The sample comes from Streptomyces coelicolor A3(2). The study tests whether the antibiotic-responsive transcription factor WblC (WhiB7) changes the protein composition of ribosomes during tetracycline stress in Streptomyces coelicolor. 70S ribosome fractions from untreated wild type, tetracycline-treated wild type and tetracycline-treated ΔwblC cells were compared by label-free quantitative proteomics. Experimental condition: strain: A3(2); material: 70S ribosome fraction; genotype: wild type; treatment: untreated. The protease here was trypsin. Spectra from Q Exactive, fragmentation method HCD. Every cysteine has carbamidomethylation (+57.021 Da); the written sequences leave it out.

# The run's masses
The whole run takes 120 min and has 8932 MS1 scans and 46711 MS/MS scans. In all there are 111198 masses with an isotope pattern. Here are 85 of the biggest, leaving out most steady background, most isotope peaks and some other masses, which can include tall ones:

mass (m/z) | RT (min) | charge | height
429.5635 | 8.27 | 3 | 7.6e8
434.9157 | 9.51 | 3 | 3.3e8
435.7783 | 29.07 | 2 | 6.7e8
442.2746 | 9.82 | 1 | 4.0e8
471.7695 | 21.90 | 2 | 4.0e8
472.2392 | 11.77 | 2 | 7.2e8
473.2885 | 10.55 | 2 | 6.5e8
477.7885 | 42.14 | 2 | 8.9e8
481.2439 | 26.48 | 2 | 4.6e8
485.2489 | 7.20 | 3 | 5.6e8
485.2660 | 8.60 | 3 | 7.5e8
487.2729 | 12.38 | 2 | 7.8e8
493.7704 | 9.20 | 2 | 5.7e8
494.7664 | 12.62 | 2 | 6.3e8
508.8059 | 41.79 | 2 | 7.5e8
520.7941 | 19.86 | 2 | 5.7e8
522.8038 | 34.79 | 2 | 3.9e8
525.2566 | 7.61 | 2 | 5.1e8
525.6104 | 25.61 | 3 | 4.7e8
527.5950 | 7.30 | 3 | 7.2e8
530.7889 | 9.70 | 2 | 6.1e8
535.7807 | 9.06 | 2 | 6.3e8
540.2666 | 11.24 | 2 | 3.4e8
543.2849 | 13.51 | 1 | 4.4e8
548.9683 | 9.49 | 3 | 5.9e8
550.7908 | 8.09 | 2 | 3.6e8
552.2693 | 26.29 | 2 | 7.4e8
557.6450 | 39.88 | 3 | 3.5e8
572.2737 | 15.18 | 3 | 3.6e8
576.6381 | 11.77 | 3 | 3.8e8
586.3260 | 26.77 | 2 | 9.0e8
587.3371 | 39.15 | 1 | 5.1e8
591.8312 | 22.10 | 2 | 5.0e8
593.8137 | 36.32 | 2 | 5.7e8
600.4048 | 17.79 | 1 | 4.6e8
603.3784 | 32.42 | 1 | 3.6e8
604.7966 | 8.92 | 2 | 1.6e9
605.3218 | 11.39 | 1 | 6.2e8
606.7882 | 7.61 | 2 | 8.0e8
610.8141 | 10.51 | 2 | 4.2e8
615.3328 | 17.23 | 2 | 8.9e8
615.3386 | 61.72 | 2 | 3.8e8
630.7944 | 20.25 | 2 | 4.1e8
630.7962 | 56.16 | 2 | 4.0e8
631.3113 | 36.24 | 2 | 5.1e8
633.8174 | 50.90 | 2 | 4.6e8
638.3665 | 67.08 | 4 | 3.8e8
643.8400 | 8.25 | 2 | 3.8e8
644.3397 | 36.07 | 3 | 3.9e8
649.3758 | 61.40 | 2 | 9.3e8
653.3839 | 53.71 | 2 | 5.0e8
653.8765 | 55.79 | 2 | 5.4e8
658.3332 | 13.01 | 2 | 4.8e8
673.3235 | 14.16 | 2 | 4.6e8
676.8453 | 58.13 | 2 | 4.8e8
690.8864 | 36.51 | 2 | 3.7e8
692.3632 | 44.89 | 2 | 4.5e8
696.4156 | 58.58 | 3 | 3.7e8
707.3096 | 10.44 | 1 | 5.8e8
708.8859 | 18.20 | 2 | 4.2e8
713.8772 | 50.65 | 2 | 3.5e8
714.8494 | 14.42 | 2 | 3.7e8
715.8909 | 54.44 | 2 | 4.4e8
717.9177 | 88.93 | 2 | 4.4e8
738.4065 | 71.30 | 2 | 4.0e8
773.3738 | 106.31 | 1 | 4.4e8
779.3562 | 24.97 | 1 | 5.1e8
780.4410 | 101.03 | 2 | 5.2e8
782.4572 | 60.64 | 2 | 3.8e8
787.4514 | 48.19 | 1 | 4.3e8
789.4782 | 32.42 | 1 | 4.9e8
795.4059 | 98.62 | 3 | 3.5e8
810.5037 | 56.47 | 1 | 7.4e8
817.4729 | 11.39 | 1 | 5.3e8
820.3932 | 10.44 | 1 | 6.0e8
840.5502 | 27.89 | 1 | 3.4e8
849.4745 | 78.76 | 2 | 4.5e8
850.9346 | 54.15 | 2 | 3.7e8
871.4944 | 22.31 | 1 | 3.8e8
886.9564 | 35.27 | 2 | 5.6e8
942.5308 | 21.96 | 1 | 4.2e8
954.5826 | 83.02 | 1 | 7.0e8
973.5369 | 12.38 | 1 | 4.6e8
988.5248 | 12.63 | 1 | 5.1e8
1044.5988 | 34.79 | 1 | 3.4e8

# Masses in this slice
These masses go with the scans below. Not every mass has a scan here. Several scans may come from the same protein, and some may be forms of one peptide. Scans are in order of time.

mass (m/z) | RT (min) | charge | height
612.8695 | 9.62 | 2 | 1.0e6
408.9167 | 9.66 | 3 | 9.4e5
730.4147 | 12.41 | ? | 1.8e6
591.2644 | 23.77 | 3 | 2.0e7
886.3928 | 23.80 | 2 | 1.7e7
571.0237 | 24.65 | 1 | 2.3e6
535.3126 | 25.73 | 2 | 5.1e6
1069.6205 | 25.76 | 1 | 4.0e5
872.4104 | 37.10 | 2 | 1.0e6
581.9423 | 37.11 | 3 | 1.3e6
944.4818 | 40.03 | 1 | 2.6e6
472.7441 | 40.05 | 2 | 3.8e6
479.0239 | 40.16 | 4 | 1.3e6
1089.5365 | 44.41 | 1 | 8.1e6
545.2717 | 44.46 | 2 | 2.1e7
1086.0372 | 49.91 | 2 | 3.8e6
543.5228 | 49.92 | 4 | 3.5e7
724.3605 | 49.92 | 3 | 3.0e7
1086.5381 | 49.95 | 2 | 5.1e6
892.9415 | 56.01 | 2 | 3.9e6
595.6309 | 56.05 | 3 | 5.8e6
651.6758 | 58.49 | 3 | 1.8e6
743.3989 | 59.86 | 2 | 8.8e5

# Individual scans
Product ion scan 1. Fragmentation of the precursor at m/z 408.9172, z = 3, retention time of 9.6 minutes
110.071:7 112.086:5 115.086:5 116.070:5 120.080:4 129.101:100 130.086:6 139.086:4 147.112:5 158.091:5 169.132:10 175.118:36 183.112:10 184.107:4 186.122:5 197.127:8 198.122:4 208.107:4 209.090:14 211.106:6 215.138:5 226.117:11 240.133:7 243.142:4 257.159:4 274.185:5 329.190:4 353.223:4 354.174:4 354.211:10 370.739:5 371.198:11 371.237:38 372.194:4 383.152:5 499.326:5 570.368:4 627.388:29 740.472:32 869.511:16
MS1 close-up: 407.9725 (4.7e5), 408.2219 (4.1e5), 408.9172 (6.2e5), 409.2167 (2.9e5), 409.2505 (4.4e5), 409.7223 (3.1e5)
Peak labels: 175.118: y1 | 274.185: y2 | 371.237: y3 | 186.122: y3²⁺ | 499.326: y4 | 570.368: y5 | 627.388: y6 | 740.472: y7 | 370.739: y7²⁺ | 869.511: y8 | 158.091: y1-NH3 | 257.159: y2-NH3 | 354.211: y3-NH3 | 211.106: b2-NH3 | 169.132: PV-CO internal | 197.127: PV internal | 243.142: NK internal | 112.086: immonium R-NH3
Match: LNKELGAKPVR - 0.99
Protein: Ribosomal silencing factor RsfS (rsfS, Q9RDK9)

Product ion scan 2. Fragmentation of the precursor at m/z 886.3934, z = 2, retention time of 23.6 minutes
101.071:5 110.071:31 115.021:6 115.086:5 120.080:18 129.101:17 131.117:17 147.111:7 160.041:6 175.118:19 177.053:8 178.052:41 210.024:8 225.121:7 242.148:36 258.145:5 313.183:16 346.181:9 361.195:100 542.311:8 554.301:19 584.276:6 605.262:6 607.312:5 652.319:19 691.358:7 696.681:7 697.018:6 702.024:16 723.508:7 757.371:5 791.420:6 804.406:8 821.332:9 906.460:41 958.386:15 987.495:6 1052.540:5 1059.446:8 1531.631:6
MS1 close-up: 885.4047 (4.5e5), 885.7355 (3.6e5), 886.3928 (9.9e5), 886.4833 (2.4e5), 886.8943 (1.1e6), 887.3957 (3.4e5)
Peak labels: 175.118: y1 | 361.195: y2 | 605.262: y4 | 821.332: y6 | 958.386: y7 | 1059.446: y8 | 242.148: b2 | 313.183: b3 | 225.121: b2-NH3 | 101.071: immonium Q | 110.071: immonium H
Match: LQAAEEATHTDEDWR - 0.99
Protein: Ribosomal silencing factor RsfS (rsfS, Q9RDK9)

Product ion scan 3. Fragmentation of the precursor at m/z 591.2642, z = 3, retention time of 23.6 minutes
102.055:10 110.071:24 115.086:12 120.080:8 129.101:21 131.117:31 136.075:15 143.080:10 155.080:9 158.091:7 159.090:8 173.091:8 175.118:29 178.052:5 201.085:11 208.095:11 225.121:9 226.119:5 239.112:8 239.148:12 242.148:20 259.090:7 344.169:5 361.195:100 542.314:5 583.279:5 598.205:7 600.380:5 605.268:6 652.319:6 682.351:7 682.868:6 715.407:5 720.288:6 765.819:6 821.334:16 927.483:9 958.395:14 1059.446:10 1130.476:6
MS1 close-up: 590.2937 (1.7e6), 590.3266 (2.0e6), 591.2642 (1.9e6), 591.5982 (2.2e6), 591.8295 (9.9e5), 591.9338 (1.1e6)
The same neutral mass as scan 2, in a different charge state and at about the same time. Shared peaks include scan 2's b2, y1, y2, y4, y6, y7 and y8.
Peak labels: 175.118: y1 | 361.195: y2 | 605.268: y4 | 720.288: y5 | 821.334: y6 | 958.395: y7 | 1059.446: y8 | 1130.476: y9 | 765.819: y13²⁺ | 242.148: b2 | 158.091: y1-NH3 | 344.169: y2-NH3 | 225.121: b2-NH3 | 115.086: AA-CO internal | 143.080: AA internal | 155.080: AT-H2O internal | 173.091: AT internal | 201.085: AE internal | 239.112: TH internal | 259.090: EE internal | 102.055: immonium E | 110.071: immonium H | 159.090: immonium W
Match: LQAAEEATHTDEDWR - 0.99
Protein: Ribosomal silencing factor RsfS (rsfS, Q9RDK9)
Probable co-eluting peptide: VRPDDVVQVR, charge 2, m/z 591.83; its peaks: 583.279: b5 | 600.380: y5 | 682.351: b6 | 715.407: y6 | 927.483: y8

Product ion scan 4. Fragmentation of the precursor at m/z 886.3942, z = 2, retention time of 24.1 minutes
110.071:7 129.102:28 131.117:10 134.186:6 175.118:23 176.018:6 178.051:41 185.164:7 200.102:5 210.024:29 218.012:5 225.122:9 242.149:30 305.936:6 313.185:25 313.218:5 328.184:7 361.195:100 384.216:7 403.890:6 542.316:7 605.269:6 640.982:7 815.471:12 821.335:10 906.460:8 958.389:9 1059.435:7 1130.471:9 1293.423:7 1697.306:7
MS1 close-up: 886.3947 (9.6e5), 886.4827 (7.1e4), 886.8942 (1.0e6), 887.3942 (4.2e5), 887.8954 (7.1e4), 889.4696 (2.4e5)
Same precursor as scan 2. Recurring here: scan 2's b2, b3, y1, y2, y4, y6, y7 and y8.
Peak labels: 175.118: y1 | 361.195: y2 | 605.269: y4 | 821.335: y6 | 958.389: y7 | 1059.435: y8 | 1130.471: y9 | 242.149: b2 | 313.185: b3 | 384.216: b4 | 225.122: b2-NH3 | 200.102: QA internal | 110.071: immonium H
Match: LQAAEEATHTDEDWR - 0.99
Protein: Ribosomal silencing factor RsfS (rsfS, Q9RDK9)

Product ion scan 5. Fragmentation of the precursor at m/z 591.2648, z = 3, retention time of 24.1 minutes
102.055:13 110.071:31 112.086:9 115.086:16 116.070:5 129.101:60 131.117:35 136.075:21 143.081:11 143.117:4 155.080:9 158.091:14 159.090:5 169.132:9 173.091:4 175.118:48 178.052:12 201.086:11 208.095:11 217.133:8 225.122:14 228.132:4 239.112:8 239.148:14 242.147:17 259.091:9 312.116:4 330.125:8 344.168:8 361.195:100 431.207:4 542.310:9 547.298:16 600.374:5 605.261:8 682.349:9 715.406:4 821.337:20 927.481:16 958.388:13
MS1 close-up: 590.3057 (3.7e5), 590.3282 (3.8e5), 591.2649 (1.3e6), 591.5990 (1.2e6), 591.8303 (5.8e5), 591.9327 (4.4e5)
Same neutral mass as scan 2, at another charge. Shared peaks include scan 2's b2, y1, y2, y4, y6 and y7.
Peak labels: 175.118: y1 | 361.195: y2 | 605.261: y4 | 821.337: y6 | 958.388: y7 | 242.147: b2 | 158.091: y1-NH3 | 344.168: y2-NH3 | 225.122: b2-NH3 | 115.086: AA-CO internal | 143.081: AA internal | 155.080: AT-H2O internal | 173.091: AT internal | 201.086: AE internal | 239.112: TH internal | 259.091: EE internal | 312.116: AEE-H2O internal | 330.125: AEE internal | 102.055: immonium E | 110.071: immonium H | 112.086: immonium R-NH3 | 159.090: immonium W
Match: LQAAEEATHTDEDWR - 0.90
Protein: Ribosomal silencing factor RsfS (rsfS, Q9RDK9)

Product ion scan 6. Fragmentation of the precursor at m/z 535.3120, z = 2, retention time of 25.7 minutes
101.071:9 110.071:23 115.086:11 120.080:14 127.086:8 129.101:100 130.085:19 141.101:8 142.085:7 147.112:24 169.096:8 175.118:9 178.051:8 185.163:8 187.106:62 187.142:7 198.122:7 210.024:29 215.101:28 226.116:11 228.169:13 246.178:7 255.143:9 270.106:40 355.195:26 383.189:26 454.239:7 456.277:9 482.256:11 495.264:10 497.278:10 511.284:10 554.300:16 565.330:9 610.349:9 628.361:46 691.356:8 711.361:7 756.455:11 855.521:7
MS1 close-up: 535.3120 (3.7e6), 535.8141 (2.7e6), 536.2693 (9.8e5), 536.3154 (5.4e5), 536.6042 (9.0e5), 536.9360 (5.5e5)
Peak labels: 147.112: y1 | 246.178: y2 | 628.361: y6 | 756.455: y7 | 855.521: y8 | 215.101: b2 | 711.361: b7 | 129.101: y1-H2O | 130.085: y1-NH3 | 228.169: y2-H2O | 456.277: y4-H2O | 610.349: y6-H2O | 187.106: a2 | 270.106: PGD internal | 383.189: PGDI internal | 482.256: PGDIV internal
Match: DVVKPGDIVK - 0.99
Protein: Transcriptional accessory protein (SCO6743, Q9X7P9)

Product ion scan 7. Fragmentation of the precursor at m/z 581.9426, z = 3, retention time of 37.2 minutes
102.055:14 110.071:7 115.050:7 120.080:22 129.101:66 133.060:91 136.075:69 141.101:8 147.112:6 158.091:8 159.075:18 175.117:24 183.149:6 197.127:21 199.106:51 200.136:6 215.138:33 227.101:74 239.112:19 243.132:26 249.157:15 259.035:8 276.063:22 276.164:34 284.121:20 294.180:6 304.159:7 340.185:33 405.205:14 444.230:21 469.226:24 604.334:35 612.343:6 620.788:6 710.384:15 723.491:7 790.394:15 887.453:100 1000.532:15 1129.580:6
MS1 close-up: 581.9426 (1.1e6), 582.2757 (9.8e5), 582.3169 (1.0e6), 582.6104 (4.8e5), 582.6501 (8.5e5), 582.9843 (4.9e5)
Peak labels: 175.117: y1 | 276.164: y2 | 405.205: y3 | 604.334: y5 | 790.394: y7 | 887.453: y8 | 444.230: y8²⁺ | 1000.532: y9 | 1129.580: y10 | 276.063: b2 | 158.091: y1-NH3 | 284.121: PAD internal | 340.185: PEL internal | 469.226: PELE internal | 102.055: immonium E
Match: DCPELELPADAKETR - 0.99
Protein: Ribosomal silencing factor RsfS (rsfS, Q9RDK9)

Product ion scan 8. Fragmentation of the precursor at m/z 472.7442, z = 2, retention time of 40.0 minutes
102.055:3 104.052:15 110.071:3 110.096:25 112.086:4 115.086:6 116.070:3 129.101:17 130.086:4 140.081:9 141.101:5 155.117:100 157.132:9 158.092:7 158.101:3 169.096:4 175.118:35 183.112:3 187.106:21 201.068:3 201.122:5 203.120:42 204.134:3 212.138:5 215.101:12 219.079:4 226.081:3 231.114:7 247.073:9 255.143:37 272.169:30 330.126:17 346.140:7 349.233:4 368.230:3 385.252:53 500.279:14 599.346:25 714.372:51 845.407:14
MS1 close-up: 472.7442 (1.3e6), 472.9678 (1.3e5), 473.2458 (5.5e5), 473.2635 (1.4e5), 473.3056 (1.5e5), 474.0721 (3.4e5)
Peak labels: 175.118: y1 | 272.169: y2 | 385.252: y3 | 500.279: y4 | 599.346: y5 | 714.372: y6 | 845.407: y7 | 231.114: b2 | 346.140: b3 | 158.092: y1-NH3 | 255.143: y2-NH3 | 368.230: y3-NH3 | 203.120: a2 | 187.106: DV-CO internal | 215.101: DV internal | 219.079: MD-CO internal | 247.073: MD internal | 330.126: DVD internal | 104.052: immonium M | 112.086: immonium R-NH3
Match: VMDVDIPR - 0.99
Protein: Transcriptional accessory protein (SCO6743, Q9X7P9)

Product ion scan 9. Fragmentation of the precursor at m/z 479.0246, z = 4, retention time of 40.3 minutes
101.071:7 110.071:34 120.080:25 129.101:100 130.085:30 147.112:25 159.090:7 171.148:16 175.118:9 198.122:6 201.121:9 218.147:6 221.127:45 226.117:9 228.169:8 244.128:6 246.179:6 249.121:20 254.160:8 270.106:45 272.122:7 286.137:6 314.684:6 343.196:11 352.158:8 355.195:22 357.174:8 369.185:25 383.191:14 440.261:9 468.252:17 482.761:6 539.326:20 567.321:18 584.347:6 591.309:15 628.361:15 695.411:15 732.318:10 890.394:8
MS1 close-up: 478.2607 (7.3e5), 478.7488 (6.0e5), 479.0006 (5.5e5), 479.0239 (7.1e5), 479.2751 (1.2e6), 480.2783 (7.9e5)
Compared with scan 6, the neutral mass is about 843.46 Da heavier. The peaks in common include that scan's y1, y2 and y6.
Peak labels: 147.112: y1 | 246.179: y2 | 628.361: y6 | 314.684: y6²⁺ | 249.121: b2 | 591.309: b5 | 129.101: y1-H2O | 130.085: y1-NH3 | 228.169: y2-H2O | 221.127: a2 | 270.106: PGD internal | 286.137: GDI internal | 343.196: VKD internal | 369.185: DPR internal | 383.191: PGDI internal | 468.252: PRDV internal | 567.321: PRDVV internal | 695.411: PRDVVK internal | 120.080: immonium F
Match: TFVKDPRDVVKPGDIVK - 0.90
Protein: Transcriptional accessory protein (SCO6743, Q9X7P9)

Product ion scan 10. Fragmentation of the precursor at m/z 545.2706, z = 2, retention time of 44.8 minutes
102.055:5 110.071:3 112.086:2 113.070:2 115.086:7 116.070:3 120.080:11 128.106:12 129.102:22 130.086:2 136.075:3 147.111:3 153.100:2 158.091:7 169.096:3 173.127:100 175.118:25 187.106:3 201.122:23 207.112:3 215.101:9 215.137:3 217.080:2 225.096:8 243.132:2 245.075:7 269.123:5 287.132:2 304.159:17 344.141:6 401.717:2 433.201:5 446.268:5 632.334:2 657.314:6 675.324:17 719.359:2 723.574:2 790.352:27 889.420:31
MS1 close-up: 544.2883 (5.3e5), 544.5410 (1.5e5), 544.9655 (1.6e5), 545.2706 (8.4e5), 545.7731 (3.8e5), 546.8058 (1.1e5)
Peak labels: 175.118: y1 | 304.159: y2 | 433.201: y3 | 675.324: y5 | 790.352: y6 | 889.420: y7 | 201.122: b2 | 158.091: y1-NH3 | 287.132: y2-NH3 | 657.314: y5-H2O | 173.127: a2 | 187.106: VD-CO internal | 215.101: VD internal | 215.137: EI-CO internal | 217.080: DE-CO internal | 243.132: EI internal | 245.075: DE internal | 344.141: VDE internal | 102.055: immonium E | 112.086: immonium R-NH3
Match: SIVDEIEER - 0.99
Protein: Ribosomal silencing factor RsfS (rsfS, Q9RDK9)

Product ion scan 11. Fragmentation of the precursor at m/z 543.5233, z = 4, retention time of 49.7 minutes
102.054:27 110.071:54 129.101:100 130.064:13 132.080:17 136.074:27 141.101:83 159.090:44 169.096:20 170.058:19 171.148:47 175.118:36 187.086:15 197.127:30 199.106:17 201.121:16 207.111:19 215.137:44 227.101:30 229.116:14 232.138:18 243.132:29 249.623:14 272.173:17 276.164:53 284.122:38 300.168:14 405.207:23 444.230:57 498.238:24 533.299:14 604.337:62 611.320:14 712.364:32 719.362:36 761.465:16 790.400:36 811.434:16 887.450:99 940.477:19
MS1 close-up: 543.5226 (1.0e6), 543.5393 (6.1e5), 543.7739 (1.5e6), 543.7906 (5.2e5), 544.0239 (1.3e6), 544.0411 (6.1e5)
Relative to scan 7, this peptide measures about 427.26 Da heavier. Shared peaks include scan 7's y1, y2, y3, y5, y7, y8 and y8²⁺.
Peak labels: 175.118: y1 | 276.164: y2 | 405.207: y3 | 533.299: y4 | 604.337: y5 | 719.362: y6 | 790.400: y7 | 887.450: y8 | 444.230: y8²⁺ | 300.168: b2 | 272.173: a2 | 284.122: PAD internal | 102.054: immonium E | 159.090: immonium W
Match: LWKDCPELELPADAKETR - 0.99
Protein: Ribosomal silencing factor RsfS (rsfS, Q9RDK9)

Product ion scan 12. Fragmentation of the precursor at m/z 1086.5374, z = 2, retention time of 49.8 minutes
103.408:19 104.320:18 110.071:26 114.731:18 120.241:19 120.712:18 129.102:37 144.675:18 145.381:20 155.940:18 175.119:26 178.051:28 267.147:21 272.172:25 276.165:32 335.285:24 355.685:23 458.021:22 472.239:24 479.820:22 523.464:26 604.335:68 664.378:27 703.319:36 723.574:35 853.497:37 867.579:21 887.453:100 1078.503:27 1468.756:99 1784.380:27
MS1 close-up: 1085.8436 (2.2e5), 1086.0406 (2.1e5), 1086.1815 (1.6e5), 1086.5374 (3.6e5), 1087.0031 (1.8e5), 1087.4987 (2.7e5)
Peak labels: 175.119: y1 | 276.165: y2 | 604.335: y5 | 887.453: y8 | 1468.756: y13 | 703.319: b5 | 272.172: a2
Match: LWKDCPELELPADAKETR selected as M+1 - 0.90
Protein: Ribosomal silencing factor RsfS (rsfS, Q9RDK9)

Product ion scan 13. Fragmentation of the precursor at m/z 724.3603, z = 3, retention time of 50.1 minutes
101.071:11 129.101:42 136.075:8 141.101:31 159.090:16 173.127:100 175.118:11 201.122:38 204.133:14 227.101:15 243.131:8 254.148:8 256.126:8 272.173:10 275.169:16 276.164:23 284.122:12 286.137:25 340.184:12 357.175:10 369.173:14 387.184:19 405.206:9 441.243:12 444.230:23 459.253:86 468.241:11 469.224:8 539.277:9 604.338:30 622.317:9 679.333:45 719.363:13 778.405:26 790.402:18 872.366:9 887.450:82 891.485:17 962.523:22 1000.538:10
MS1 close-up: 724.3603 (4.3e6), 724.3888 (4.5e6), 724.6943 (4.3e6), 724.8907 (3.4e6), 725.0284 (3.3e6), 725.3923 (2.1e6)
Same neutral mass as scan 11, at another charge and at about the same time. The peaks in common include scan 11's y1, y2, y3, y5, y6, y7, y8 and y8²⁺.
Peak labels: 175.118: y1 | 276.164: y2 | 405.206: y3 | 604.338: y5 | 719.363: y6 | 790.402: y7 | 887.450: y8 | 444.230: y8²⁺ | 1000.538: y9 | 272.173: a2 | 284.122: PAD internal | 340.184: PEL internal | 469.224: PELE internal | 159.090: immonium W
Match: LWKDCPELELPADAKETR - 0.90
Protein: Ribosomal silencing factor RsfS (rsfS, Q9RDK9)

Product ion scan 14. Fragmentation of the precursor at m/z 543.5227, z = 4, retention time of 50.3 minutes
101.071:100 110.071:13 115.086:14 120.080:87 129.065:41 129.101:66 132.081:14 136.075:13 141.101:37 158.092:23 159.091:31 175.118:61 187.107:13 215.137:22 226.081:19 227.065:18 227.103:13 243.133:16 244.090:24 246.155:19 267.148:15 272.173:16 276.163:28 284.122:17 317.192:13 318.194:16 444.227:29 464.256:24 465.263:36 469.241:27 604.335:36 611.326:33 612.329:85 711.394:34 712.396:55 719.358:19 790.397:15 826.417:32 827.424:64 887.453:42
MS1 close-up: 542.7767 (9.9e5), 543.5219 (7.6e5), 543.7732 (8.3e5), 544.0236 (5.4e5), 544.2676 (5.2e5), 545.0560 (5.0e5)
The same precursor as scan 11. Shared peaks include that scan's y1, y2, y5, y6, y7, y8 and y8²⁺.
Peak labels: 175.118: y1 | 276.163: y2 | 604.335: y5 | 719.358: y6 | 790.397: y7 | 887.453: y8 | 444.227: y8²⁺ | 158.092: y1-NH3 | 272.173: a2 | 284.122: PAD internal | 159.091: immonium W
Match: LWKDCPELELPADAKETR - 0.90
Protein: Ribosomal silencing factor RsfS (rsfS, Q9RDK9)

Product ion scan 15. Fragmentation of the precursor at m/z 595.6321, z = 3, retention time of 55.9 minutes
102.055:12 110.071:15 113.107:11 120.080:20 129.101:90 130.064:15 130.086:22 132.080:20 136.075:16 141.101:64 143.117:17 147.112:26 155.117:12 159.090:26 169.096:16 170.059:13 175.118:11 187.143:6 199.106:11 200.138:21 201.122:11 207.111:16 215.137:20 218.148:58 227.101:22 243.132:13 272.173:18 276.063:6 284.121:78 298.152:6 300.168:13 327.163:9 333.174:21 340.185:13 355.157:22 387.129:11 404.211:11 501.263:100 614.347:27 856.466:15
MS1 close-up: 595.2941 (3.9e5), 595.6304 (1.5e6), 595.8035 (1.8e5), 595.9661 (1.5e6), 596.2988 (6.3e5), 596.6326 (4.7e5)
Relative to scan 13, this peptide measures about 386.18 Da lighter. Moved by the same mass: scan 13's y5 to 218.148 (y2 here), y6 to 333.174 (y3 here), y7 to 404.211 (y4 here), y8 to 501.263 (y5 here), y9 to 614.347 (y6 here).
Peak labels: 147.112: y1 | 218.148: y2 | 333.174: y3 | 404.211: y4 | 501.263: y5 | 614.347: y6 | 856.466: y8 | 300.168: b2 | 129.101: y1-H2O | 130.086: y1-NH3 | 200.138: y2-H2O | 201.122: y2-NH3 | 272.173: a2 | 284.121: PAD internal | 340.185: PEL internal | 355.157: PADA internal | 387.129: CPE internal | 102.055: immonium E | 159.090: immonium W
Match: LWKDCPELELPADAK - 0.99
Protein: Ribosomal silencing factor RsfS (rsfS, Q9RDK9)

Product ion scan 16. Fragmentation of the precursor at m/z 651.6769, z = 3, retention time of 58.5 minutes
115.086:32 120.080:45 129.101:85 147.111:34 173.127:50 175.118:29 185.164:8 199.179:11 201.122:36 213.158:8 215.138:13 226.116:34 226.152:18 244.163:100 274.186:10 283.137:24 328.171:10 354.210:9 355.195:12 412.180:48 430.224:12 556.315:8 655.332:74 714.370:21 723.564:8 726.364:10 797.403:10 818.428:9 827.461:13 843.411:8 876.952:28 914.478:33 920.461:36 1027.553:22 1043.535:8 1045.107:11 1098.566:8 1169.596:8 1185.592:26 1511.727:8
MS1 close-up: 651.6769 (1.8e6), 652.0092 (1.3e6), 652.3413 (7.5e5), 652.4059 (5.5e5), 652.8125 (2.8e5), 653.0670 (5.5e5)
Peak labels: 147.111: y1 | 244.163: y2 | 430.224: y4 | 655.332: y6 | 328.171: y6²⁺ | 726.364: y7 | 797.403: y8 | 876.952: y16²⁺ | 920.461: y17²⁺ | 201.122: b2 | 1027.553: b9 | 129.101: y1-H2O | 226.152: y2-H2O | 355.195: y3-H2O | 173.127: a2 | 215.138: LT internal | 226.116: PQ internal | 283.137: PQG internal | 412.180: PQGE internal
Match: ISLTLRLDDEAAPQGEPK - 0.90
Protein: Transcriptional accessory protein (SCO6743, Q9X7P9)

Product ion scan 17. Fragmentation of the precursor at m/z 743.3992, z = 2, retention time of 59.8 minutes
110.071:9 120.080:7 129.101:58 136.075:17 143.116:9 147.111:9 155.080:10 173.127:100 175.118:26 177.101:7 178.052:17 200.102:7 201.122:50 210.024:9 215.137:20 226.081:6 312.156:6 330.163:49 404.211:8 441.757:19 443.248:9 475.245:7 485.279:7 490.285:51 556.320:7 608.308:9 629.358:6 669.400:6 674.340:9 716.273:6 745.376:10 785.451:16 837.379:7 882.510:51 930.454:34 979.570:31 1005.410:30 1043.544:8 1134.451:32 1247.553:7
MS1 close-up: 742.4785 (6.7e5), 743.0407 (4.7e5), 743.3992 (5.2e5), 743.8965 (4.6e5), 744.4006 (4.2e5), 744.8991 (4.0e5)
Peak labels: 147.111: y1 | 404.211: y4 | 475.245: y5 | 674.340: y7 | 745.376: y8 | 930.454: y10 | 1043.544: y11 | 201.122: b2 | 330.163: b3 | 443.248: b4 | 129.101: y1-H2O | 312.156: b3-H2O | 173.127: a2
Match: SIELINAAAQAAADK - 0.90
Protein: Ribosomal silencing factor RsfS (rsfS, Q9RDK9)

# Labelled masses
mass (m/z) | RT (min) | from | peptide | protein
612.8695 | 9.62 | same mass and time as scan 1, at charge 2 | LNKELGAKPVR | rsfS
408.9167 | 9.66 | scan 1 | LNKELGAKPVR | rsfS
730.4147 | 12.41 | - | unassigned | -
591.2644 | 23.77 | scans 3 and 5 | LQAAEEATHTDEDWR | rsfS
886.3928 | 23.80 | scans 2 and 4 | LQAAEEATHTDEDWR | rsfS
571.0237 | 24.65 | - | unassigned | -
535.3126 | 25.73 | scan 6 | DVVKPGDIVK | Transcriptional accessory protein (Q9X7P9)
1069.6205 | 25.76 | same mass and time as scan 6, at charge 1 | DVVKPGDIVK | Transcriptional accessory protein (Q9X7P9)
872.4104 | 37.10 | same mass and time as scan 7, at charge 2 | DCPELELPADAKETR | rsfS
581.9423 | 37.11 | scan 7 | DCPELELPADAKETR | rsfS
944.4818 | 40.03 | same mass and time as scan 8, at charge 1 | VMDVDIPR | Transcriptional accessory protein (Q9X7P9)
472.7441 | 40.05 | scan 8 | VMDVDIPR | Transcriptional accessory protein (Q9X7P9)
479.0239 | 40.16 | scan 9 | TFVKDPRDVVKPGDIVK | Transcriptional accessory protein (Q9X7P9)
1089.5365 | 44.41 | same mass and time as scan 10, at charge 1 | SIVDEIEER | rsfS
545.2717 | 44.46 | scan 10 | SIVDEIEER | rsfS
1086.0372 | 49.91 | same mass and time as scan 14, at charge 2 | LWKDCPELELPADAKETR | rsfS
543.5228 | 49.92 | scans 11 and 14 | LWKDCPELELPADAKETR | rsfS
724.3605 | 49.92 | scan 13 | LWKDCPELELPADAKETR | rsfS
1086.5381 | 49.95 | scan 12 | LWKDCPELELPADAKETR selected as M+1 | rsfS
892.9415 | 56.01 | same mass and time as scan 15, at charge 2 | LWKDCPELELPADAK | rsfS
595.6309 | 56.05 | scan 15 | LWKDCPELELPADAK | rsfS
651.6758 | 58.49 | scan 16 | ISLTLRLDDEAAPQGEPK | Transcriptional accessory protein (Q9X7P9)
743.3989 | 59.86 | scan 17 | SIELINAAAQAAADK | rsfS

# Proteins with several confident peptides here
- Scans 1, 2, 3, 4, 5, 7, 10, 11, 12, 13, 14, 15 and 17: 7 peptides of Ribosomal silencing factor RsfS (rsfS, Q9RDK9). These scans cover residues 7-21, 54-73, 108-125 and 134-148 of its 148 residues.
- Scans 6, 8, 9 and 16: 4 peptides of Transcriptional accessory protein (SCO6743, Q9X7P9). These scans cover residues 688-704, 707-714 and 717-734 of its 780 residues.